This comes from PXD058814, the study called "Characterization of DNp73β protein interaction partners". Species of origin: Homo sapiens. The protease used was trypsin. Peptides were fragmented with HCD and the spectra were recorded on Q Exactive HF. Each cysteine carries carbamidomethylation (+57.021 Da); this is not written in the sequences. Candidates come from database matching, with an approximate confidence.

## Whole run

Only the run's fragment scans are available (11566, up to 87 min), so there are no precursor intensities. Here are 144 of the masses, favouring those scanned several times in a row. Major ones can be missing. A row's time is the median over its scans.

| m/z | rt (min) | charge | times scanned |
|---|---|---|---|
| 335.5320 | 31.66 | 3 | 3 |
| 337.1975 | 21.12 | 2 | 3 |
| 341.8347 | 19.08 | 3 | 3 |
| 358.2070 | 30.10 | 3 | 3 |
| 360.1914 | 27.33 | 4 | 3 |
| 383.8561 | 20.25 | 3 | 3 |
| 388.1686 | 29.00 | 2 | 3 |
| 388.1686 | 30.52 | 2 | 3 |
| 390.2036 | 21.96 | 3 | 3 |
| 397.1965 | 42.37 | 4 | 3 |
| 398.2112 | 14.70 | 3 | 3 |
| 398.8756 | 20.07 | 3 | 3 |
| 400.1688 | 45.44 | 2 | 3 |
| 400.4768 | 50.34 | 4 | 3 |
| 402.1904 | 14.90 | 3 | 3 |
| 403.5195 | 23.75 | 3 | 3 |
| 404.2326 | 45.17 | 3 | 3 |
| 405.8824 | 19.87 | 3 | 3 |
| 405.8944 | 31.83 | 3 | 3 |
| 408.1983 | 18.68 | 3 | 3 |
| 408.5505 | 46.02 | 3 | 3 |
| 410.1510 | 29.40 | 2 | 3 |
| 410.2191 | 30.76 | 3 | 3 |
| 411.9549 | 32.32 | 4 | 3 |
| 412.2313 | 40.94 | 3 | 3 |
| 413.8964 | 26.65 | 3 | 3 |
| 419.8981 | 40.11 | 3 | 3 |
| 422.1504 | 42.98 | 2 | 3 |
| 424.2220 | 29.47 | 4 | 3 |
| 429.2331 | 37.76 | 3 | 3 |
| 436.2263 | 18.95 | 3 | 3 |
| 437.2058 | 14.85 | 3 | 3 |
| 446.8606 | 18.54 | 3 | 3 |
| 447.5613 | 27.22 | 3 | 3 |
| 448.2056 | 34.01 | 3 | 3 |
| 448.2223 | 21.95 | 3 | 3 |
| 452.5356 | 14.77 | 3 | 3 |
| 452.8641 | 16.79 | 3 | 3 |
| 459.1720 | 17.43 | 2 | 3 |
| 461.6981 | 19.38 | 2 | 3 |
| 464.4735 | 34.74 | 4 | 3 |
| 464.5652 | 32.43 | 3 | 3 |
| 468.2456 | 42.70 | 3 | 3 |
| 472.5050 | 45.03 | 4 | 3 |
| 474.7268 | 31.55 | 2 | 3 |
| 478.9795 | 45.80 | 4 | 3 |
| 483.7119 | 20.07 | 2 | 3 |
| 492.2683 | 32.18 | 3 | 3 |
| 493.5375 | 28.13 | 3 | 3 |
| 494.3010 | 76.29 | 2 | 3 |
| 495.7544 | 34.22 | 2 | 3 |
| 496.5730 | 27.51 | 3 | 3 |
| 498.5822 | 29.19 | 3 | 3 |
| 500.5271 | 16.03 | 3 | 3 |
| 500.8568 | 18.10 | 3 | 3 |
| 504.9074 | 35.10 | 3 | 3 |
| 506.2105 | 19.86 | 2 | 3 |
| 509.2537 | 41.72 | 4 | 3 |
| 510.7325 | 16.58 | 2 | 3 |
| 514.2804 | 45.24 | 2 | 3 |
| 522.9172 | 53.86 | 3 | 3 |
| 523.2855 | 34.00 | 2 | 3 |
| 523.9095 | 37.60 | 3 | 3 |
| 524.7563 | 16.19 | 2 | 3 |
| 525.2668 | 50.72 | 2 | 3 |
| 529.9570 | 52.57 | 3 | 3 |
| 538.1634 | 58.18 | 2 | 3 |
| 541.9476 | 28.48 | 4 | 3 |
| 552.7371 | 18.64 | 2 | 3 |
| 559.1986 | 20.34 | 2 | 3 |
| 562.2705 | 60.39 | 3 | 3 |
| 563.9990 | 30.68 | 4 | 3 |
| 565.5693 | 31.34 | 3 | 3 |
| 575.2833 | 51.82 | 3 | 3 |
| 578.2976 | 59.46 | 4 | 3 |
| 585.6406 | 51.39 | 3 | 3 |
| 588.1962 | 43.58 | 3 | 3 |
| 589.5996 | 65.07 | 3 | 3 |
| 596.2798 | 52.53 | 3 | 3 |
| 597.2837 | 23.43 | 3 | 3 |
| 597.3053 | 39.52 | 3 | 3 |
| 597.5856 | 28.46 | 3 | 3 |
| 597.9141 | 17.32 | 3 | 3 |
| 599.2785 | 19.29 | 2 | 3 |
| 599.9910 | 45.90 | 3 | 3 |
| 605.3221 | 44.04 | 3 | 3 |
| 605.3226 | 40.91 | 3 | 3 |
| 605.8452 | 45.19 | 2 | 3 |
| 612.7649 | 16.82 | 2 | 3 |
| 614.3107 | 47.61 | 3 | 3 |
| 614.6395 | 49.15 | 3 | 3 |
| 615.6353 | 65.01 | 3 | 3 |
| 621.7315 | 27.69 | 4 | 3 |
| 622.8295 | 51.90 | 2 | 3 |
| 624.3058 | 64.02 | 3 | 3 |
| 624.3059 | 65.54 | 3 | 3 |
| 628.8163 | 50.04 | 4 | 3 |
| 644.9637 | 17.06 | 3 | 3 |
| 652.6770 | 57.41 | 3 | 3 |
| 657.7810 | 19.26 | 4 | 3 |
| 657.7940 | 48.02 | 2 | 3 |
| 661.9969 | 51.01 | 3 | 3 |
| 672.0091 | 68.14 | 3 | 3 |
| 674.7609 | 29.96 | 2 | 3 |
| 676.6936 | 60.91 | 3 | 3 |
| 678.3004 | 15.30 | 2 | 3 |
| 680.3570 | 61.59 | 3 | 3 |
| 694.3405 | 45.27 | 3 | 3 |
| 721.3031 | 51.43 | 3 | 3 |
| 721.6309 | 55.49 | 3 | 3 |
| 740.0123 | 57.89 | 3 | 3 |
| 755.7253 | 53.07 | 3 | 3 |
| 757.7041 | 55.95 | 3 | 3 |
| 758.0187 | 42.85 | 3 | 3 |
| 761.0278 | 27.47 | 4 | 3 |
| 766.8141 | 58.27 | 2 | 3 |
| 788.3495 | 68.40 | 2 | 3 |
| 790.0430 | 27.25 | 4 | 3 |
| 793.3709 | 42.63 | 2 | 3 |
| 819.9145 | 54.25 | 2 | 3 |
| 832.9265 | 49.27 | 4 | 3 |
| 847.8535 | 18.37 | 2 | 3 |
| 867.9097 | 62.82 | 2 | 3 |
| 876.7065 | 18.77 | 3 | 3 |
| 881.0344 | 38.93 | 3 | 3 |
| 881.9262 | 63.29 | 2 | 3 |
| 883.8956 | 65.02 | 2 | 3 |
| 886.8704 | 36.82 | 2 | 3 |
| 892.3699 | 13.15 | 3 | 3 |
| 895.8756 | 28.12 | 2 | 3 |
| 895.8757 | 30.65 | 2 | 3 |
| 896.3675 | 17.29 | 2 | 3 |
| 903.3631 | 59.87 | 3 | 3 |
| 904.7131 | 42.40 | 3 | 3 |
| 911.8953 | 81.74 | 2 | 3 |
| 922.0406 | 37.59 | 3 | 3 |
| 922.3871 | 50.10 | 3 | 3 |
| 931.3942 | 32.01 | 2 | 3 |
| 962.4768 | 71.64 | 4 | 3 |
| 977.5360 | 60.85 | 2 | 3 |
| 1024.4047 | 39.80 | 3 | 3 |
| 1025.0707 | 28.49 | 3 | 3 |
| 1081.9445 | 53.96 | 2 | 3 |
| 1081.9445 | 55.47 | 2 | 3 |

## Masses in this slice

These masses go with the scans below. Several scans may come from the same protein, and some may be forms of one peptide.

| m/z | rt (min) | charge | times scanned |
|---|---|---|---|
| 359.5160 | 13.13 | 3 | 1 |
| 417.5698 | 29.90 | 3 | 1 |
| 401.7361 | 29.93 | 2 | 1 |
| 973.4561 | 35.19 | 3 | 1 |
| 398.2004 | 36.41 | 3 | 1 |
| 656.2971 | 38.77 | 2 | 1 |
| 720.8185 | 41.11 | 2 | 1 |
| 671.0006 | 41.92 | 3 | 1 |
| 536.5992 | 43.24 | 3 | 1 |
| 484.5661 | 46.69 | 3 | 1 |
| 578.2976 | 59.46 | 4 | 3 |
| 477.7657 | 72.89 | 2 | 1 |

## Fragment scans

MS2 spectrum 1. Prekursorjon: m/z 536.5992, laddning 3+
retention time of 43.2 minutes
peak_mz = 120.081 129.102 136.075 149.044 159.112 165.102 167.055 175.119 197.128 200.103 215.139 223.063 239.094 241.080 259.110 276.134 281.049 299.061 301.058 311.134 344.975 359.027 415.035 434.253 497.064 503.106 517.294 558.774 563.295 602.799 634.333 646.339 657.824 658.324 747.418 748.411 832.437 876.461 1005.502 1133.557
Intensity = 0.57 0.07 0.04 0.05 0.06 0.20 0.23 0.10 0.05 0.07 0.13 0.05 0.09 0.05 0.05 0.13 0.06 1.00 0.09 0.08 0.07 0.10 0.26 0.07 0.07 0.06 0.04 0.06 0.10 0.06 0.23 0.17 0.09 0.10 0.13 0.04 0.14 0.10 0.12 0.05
Peptide: FQQAQEELAEMKR
Assignment confidence: 0.99
Peak identities: y1 = 175.119, y3 = 434.253, y4 = 563.295, y5 = 634.333, y6 = 747.418, y7 = 876.461, y8 = 1005.502, y9 = 1133.557, y10++ = 602.799, b2 = 276.134, y9-NH3++ = 558.774, y11-H2O++ = 657.824, y11-NH3++ = 658.324, b2-NH3 = 259.110, immonium F = 120.081

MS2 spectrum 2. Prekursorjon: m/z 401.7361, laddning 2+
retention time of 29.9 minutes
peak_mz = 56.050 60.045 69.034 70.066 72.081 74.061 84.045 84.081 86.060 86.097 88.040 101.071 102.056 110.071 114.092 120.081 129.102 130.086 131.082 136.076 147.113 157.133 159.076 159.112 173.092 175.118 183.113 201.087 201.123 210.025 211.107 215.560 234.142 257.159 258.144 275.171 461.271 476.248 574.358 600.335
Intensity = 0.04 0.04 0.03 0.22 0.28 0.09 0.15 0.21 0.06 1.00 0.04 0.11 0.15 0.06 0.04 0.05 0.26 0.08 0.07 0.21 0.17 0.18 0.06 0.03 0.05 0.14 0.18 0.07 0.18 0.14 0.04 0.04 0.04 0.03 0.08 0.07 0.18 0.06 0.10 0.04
Peptide: EVLSVQK
Assignment confidence: 0.98
Peak identities: y1 = 147.113, y2 = 275.171, y4 = 461.271, y5 = 574.358, y1-H2O = 129.102, y1-NH3 = 130.086, y2-H2O = 257.159, y2-NH3 = 258.144, b2-H2O = 211.107, a1 = 102.056, a2 = 201.123, immonium S = 60.045, immonium V = 72.081, immonium E-H2O = 84.045, immonium K-NH3 = 84.081, immonium L/I = 86.097, immonium Q = 101.071

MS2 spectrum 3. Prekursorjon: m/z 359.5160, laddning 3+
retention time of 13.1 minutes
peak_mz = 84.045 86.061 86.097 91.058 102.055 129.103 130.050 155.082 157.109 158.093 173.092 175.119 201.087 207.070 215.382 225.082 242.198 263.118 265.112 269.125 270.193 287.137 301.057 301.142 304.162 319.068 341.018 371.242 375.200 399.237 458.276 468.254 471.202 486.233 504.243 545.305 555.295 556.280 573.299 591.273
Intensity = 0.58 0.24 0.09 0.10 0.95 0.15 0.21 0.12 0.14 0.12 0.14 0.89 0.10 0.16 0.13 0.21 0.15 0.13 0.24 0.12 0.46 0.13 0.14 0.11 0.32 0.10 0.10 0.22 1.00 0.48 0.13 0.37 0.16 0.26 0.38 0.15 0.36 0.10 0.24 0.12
Peptide: RLESSEAER
Assignment confidence: 0.99
Peak identities: y1 = 175.119, y2 = 304.162, y3 = 375.200, y4 = 504.243, y5 = 591.273, b2 = 270.193, b3 = 399.237, b5 = 573.299, y1-H2O = 157.109, y1-NH3 = 158.093, y2-NH3 = 287.137, y4-H2O = 486.233, b4-H2O = 468.254, b5-H2O = 555.295, a2 = 242.198, a3 = 371.242, a5 = 545.305, EA-CO internal = 173.092, EA internal = 201.087, immonium E-H2O = 84.045, immonium L/I = 86.097, immonium E = 102.055

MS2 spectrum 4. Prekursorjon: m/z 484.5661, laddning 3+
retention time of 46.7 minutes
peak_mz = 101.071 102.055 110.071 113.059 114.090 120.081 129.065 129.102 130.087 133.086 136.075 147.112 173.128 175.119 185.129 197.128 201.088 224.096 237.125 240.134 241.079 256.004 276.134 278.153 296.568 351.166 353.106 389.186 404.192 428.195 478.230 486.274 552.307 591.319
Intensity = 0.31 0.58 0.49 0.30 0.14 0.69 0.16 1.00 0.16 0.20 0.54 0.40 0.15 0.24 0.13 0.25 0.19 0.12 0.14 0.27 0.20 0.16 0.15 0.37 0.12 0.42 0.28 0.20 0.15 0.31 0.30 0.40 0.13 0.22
Compared with scan 1, the neutral mass is about 156.10 Da lighter. Recurring here: that scan's b2. Shifted by that mass: that scan's y3 to 278.153 (y2 here), y5 to 478.230 (y4 here), y6 to 591.319 (y5 here).
Peptide: FQQAQEELAEMK
Assignment confidence: 0.99
Peak identities: y1 = 147.112, y2 = 278.153, y4 = 478.230, y5 = 591.319, b2 = 276.134, b3 = 404.192, y1-H2O = 129.102, y1-NH3 = 130.087, y3-H2O = 389.186, immonium Q = 101.071, immonium E = 102.055, immonium F = 120.081

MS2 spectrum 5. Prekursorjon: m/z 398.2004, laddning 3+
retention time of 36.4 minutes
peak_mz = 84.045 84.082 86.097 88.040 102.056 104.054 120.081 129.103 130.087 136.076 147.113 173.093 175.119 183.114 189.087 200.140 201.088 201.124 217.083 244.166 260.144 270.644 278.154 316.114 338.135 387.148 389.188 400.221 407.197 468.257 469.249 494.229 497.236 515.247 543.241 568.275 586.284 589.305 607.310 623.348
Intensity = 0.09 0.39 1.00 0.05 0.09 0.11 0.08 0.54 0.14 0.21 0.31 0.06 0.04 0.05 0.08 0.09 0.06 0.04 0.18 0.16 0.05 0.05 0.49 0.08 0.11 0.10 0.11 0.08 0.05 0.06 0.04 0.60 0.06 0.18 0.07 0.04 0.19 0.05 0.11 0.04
Peptide: AKAEDALSEMK
Assignment confidence: 0.99
Peak identities: y1 = 147.113, y2 = 278.154, y3 = 407.197, y4 = 494.229, y5 = 607.310, y9++ = 497.236, b2 = 200.140, b4 = 400.221, b5 = 515.247, b6 = 586.284, y1-H2O = 129.103, y1-NH3 = 130.087, y2-H2O = 260.144, y3-H2O = 389.188, y5-H2O = 589.305, b2-NH3 = 183.114, b6-H2O = 568.275, AE-CO internal = 173.093, SE-CO internal = 189.087, AE internal = 201.088, LS internal = 201.124, SE internal = 217.083, AED internal = 316.114, immonium E-H2O = 84.045, immonium K-NH3 = 84.082, immonium L/I = 86.097, immonium D = 88.040, immonium E = 102.056, immonium M = 104.054

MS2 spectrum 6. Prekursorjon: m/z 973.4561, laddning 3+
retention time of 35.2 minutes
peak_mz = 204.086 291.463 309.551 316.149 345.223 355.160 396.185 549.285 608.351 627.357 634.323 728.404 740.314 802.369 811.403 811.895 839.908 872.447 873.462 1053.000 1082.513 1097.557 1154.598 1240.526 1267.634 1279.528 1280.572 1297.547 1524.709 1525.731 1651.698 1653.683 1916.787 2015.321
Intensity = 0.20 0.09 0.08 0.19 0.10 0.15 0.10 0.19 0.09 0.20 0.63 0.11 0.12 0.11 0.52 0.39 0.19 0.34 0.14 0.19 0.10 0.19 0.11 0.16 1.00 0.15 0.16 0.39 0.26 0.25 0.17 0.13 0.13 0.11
Peptide: GPTGSP[Oxidation]GTSGPP[Oxidation]GSAGPP[Oxidation]GSP[Oxidation]GPQGSTGPQGIR
Assignment confidence: 0.35
Other possibilities: another sequence or form [0.65]
Peak identities: y3 = 345.223, y6 = 627.357, y7 = 728.404, y9 = 872.447, y11 = 1097.557, y11++ = 549.285, y12 = 1154.598, y13 = 1267.634, y13++ = 634.323, y17++ = 811.403, y18++ = 839.908, b15 = 1240.526, b16 = 1297.547, b20 = 1651.698, b9-H2O = 740.314, SGPP[Oxidation] internal = 355.160, P[Oxidation]GPQ internal = 396.185

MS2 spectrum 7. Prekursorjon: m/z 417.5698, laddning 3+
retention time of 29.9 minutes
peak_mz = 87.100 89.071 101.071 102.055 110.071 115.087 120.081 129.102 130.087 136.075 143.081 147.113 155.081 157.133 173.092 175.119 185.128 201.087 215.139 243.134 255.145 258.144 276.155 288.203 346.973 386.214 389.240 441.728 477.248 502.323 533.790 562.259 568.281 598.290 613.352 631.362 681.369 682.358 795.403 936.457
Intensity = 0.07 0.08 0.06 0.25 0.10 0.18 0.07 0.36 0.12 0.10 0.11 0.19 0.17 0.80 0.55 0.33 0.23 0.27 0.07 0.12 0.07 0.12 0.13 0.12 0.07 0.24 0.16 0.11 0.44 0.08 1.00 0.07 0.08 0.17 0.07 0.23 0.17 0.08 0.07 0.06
Peptide: AIIAQRPDNPR
Assignment confidence: 0.99
Peak identities: y1 = 175.119, y3 = 386.214, y5 = 598.290, y7++ = 441.728, y8++ = 477.248, y9++ = 533.790, b2 = 185.128, y2-NH3 = 255.145, y8-NH3 = 936.457, a2 = 157.133, immonium Q = 101.071

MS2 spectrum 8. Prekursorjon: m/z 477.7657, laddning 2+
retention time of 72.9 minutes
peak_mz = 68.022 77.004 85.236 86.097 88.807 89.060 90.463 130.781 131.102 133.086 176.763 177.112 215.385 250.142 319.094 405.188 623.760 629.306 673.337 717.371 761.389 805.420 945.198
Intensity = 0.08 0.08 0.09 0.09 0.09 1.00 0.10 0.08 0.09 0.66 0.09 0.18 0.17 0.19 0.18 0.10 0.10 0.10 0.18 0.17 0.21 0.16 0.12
Peptide: no confident match

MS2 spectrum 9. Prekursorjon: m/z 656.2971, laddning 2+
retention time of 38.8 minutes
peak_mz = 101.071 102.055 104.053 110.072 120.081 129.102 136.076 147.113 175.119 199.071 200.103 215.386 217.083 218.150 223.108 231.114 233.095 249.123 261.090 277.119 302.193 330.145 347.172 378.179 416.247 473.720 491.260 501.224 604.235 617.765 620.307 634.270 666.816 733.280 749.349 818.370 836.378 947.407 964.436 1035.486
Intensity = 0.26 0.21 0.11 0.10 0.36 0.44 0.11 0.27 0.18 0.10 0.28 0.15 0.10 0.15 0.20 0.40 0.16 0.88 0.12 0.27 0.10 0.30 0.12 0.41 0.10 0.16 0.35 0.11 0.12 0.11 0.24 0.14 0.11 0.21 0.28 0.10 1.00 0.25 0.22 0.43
Peptide: EFAQSEELCAK
Assignment confidence: 0.99
Peak identities: y1 = 147.113, y2 = 218.150, y3 = 378.179, y4 = 491.260, y5 = 620.307, y6 = 749.349, y7 = 836.378, y8 = 964.436, y9 = 1035.486, b2 = 277.119, y1-H2O = 129.102, y7-H2O = 818.370, y8-NH3 = 947.407, y8-H2O++ = 473.720, b3-H2O = 330.145, a1 = 102.055, a2 = 249.123, SE-H2O internal = 199.071, AQ internal = 200.103, SE internal = 217.083, FAQ internal = 347.172, immonium Q = 101.071, immonium F = 120.081

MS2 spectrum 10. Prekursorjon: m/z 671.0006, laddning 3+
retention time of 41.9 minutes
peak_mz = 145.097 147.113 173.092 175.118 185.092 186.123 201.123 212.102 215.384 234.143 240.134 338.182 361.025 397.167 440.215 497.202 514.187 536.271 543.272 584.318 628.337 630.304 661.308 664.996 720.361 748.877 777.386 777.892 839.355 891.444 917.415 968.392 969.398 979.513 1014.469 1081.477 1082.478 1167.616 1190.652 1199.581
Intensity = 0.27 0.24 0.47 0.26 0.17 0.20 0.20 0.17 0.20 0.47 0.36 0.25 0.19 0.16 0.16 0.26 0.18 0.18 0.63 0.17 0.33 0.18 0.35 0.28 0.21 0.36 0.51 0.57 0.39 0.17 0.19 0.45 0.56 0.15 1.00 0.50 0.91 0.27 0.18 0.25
Peptide: QTDLGPSLGKPGETSPPDSK
Assignment confidence: 0.99
Peak identities: y1 = 147.113, y2 = 234.143, y5 = 543.272, y6 = 630.304, y9 = 917.415, y10 = 1014.469, y12 = 1199.581, y15++ = 748.877, y16++ = 777.386, y18++ = 891.444, b2-H2O = 212.102, b4-H2O = 440.215, b10-H2O = 979.513, parent-H2O+++ = 664.996, SPPD internal = 397.167, y16++ 13C = 777.892

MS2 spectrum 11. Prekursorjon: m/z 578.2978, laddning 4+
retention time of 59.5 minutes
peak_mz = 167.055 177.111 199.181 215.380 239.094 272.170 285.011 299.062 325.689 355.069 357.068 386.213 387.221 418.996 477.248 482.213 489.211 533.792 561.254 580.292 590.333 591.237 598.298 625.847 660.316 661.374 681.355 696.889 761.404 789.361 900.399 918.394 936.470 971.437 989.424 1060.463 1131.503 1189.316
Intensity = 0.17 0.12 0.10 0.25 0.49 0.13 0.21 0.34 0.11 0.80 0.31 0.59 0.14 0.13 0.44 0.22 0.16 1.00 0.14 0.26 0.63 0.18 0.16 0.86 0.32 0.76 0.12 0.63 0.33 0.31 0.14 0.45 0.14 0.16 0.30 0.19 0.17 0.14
Against scan 7, this peptide measures about 1059.47 Da heavier. Shared peaks include that scan's y3, y5, y8++ and y9++.
Peptide: KSESEVEEAAAIIAQRPDNPR
Assignment confidence: 0.99
Peak identities: y2 = 272.170, y3 = 386.213, y5 = 598.298, y8++ = 477.248, y9++ = 533.792, y10++ = 590.333, y11++ = 625.847, y12++ = 661.374, y13++ = 696.889, y14++ = 761.404, b5 = 561.254, b6 = 660.316, b7 = 789.361, b8 = 918.394, b9 = 989.424, b10 = 1060.463, b11 = 1131.503, y5-H2O = 580.292, y8-NH3 = 936.470, b8-H2O = 900.399, b9-H2O = 971.437

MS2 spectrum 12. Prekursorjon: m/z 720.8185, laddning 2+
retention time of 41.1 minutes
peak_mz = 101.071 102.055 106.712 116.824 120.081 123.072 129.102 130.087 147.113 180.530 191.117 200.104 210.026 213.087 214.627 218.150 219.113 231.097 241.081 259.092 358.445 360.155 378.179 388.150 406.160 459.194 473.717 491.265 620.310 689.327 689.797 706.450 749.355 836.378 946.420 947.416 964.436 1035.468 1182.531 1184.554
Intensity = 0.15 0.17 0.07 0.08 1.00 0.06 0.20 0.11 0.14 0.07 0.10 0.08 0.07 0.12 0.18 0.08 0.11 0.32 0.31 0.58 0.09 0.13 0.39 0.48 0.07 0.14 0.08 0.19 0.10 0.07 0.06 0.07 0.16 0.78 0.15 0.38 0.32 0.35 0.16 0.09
Against scan 9, this peptide measures about 129.04 Da heavier. The peaks in common include that scan's y2, y3, y4, y5, y6, y7, y8 and y9. Shifted by that mass: that scan's b2 to 406.160 (b3 here).
Peptide: EEFAQSEELCAK
Assignment confidence: 0.99
Peak identities: y1 = 147.113, y2 = 218.150, y3 = 378.179, y4 = 491.265, y5 = 620.310, y6 = 749.355, y7 = 836.378, y8 = 964.436, y9 = 1035.468, y10 = 1182.531, b2 = 259.092, b3 = 406.160, y1-H2O = 129.102, y1-NH3 = 130.087, y8-H2O = 946.420, y8-NH3 = 947.416, y8-H2O++ = 473.717, b2-H2O = 241.081, b3-H2O = 388.150, b4-H2O = 459.194, a1 = 102.055, a2 = 231.097, FA-CO internal = 191.117, AQ internal = 200.104, FA internal = 219.113, immonium Q = 101.071, immonium F = 120.081

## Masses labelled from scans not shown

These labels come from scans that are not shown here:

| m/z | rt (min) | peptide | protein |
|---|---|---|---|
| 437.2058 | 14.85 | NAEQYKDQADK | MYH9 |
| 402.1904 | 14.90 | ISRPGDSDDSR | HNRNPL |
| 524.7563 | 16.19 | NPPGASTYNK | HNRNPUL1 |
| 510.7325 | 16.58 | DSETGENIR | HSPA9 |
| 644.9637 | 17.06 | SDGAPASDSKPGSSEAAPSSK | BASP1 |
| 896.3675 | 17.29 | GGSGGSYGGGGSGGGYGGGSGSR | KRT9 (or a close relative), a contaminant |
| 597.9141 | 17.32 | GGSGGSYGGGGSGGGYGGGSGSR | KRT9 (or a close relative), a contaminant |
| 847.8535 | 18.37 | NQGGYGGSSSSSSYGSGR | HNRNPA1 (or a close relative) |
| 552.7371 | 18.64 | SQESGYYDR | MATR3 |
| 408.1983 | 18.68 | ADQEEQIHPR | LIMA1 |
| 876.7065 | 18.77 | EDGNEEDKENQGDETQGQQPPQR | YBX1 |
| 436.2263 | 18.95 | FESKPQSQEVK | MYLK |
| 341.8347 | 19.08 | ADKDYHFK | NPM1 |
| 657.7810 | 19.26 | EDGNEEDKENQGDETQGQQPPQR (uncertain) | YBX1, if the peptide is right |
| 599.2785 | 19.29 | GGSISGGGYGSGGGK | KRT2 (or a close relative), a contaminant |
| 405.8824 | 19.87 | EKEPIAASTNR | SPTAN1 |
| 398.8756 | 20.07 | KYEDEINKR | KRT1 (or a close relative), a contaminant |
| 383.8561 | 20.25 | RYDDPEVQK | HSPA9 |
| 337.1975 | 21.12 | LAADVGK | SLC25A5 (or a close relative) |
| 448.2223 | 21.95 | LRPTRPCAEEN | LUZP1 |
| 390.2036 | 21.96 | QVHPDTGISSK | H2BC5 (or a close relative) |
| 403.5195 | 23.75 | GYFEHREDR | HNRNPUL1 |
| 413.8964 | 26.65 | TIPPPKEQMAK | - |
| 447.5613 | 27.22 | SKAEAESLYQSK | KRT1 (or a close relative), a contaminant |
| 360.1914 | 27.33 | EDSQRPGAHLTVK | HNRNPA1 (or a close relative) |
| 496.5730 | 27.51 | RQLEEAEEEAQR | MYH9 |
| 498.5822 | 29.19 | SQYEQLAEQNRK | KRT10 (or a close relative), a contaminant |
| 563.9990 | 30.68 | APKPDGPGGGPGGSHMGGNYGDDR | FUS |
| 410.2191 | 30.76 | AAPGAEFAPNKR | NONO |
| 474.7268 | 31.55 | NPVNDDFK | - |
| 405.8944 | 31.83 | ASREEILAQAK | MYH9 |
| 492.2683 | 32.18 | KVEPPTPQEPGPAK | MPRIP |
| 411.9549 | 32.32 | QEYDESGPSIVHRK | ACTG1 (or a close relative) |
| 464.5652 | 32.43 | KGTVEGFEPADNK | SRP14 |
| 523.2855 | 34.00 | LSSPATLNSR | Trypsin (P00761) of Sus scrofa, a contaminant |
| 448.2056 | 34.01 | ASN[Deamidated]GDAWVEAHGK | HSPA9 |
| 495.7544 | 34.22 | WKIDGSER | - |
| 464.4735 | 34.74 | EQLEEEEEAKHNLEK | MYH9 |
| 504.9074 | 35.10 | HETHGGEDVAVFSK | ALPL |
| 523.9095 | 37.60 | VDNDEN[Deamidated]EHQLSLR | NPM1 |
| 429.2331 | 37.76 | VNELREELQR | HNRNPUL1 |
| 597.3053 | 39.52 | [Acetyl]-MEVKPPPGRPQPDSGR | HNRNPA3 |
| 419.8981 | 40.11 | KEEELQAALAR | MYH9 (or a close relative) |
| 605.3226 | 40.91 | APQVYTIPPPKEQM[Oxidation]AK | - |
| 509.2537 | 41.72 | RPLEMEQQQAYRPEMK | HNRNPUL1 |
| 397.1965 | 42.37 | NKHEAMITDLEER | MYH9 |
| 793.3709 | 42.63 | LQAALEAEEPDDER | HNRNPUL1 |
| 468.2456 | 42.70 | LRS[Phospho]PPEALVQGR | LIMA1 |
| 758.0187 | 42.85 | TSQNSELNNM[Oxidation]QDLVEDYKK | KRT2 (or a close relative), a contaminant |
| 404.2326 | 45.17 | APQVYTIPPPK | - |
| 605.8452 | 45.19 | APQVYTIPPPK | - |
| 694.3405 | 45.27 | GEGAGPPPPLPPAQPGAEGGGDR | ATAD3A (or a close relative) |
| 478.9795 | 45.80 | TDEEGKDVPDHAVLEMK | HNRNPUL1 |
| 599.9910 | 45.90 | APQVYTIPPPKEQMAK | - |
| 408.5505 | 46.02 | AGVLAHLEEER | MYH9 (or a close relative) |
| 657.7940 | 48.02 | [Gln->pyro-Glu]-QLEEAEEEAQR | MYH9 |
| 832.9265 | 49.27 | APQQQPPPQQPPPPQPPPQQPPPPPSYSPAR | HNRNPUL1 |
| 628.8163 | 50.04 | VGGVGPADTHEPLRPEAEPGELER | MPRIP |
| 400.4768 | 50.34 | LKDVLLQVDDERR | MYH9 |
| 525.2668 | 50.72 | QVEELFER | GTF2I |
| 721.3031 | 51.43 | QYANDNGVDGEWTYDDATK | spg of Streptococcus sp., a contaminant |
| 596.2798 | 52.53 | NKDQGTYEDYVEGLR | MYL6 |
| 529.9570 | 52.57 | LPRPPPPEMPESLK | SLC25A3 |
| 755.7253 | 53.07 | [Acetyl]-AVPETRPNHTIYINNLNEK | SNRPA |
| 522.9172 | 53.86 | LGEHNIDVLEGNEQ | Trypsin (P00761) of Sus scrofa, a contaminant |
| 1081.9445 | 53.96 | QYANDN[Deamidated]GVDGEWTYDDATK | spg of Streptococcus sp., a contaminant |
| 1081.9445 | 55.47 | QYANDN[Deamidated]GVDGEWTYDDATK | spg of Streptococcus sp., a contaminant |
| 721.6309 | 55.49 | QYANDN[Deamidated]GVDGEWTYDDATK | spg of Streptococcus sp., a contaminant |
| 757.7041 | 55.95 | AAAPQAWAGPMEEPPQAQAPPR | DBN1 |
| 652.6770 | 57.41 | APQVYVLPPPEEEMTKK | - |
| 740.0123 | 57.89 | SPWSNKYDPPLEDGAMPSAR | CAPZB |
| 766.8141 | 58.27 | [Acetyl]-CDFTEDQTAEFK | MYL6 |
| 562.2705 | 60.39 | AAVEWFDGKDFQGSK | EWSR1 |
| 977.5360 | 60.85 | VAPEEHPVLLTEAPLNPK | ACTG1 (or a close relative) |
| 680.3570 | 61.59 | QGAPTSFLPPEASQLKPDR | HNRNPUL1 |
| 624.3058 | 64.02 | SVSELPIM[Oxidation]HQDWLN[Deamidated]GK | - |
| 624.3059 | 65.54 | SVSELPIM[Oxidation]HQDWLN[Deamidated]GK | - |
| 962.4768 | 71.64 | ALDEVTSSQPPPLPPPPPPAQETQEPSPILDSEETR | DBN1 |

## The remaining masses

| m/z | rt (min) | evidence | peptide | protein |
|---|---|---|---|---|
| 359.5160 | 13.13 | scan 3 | RLESSEAER | RAI14 |
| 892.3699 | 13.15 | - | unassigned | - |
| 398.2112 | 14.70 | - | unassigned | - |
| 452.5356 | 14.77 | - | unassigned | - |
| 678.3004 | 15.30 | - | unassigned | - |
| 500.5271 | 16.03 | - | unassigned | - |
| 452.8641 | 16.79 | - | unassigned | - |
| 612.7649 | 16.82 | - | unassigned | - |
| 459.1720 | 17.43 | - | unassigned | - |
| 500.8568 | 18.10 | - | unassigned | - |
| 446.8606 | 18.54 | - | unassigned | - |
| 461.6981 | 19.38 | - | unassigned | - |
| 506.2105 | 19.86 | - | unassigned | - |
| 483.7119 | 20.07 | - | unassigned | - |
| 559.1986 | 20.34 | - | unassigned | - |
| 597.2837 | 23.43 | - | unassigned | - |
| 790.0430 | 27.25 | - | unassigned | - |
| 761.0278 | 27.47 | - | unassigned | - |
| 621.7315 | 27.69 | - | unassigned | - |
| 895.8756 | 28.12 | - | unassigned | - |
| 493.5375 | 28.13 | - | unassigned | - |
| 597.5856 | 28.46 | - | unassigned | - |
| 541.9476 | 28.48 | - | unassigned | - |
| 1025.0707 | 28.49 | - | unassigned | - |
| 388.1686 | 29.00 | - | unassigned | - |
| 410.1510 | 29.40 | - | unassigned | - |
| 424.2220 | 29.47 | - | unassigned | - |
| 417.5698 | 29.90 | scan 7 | AIIAQRPDNPR | DBN1 |
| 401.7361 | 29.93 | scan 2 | EVLSVQK | RAI14 |
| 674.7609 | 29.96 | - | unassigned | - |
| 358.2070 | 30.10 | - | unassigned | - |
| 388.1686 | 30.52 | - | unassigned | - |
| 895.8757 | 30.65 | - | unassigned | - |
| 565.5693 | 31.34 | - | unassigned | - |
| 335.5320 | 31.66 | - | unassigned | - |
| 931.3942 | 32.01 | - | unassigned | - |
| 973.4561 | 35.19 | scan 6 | GPTGSP[Oxidation]GTSGPP[Oxidation]GSAGPP[Oxidation]GSP[Oxidation]GPQGSTGPQGIR (only a guess) | COL5A2, if the peptide is right |
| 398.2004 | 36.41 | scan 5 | AKAEDALSEMK | RAI14 |
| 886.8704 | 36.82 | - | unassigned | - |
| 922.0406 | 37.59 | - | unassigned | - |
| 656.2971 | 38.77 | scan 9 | EFAQSEELCAK | DBN1 |
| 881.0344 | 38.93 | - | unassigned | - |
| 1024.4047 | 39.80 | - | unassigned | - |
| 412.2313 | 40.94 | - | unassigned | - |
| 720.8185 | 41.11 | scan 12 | EEFAQSEELCAK | DBN1 |
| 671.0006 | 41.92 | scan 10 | QTDLGPSLGKPGETSPPDSK | RAI14 |
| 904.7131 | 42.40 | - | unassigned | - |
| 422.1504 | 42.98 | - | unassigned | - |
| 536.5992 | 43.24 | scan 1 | FQQAQEELAEMKR | RAI14 |
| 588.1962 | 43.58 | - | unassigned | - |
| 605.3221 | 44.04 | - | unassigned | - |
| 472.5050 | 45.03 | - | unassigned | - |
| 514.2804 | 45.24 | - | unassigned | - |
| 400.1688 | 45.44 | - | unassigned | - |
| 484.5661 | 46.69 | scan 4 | FQQAQEELAEMK | RAI14 |
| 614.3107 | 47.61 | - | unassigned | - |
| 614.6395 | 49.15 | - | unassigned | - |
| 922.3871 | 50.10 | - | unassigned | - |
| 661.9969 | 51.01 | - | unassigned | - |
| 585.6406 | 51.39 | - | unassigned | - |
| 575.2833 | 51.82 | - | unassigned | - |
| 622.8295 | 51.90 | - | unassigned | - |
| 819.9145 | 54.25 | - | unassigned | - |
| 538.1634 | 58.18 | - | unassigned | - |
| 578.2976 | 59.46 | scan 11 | KSESEVEEAAAIIAQRPDNPR | DBN1 |
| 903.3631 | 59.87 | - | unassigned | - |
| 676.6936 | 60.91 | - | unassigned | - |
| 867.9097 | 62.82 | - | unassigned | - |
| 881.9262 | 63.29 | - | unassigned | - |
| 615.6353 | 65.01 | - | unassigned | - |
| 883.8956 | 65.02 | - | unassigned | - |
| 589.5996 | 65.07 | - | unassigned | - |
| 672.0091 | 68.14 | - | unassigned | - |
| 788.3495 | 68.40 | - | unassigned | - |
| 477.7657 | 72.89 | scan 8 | unassigned | - |
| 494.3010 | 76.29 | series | likely a PEG-type polymer or detergent, in a series with steps of C2H4O | - |
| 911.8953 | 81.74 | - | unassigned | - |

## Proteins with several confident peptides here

- Scans 1, 2, 3, 4, 5 and 10: 6 peptides of Ankycorbin (RAI14, Q9P0K7). These scans cover residues 391-410, 444-452, 498-504, 693-703 and 856-868 of its 980 residues.
- Scans 7, 9, 11 and 12: 4 peptides of Drebrin (DBN1, Q16643). These scans cover residues 271-291 and 604-615 of its 649 residues.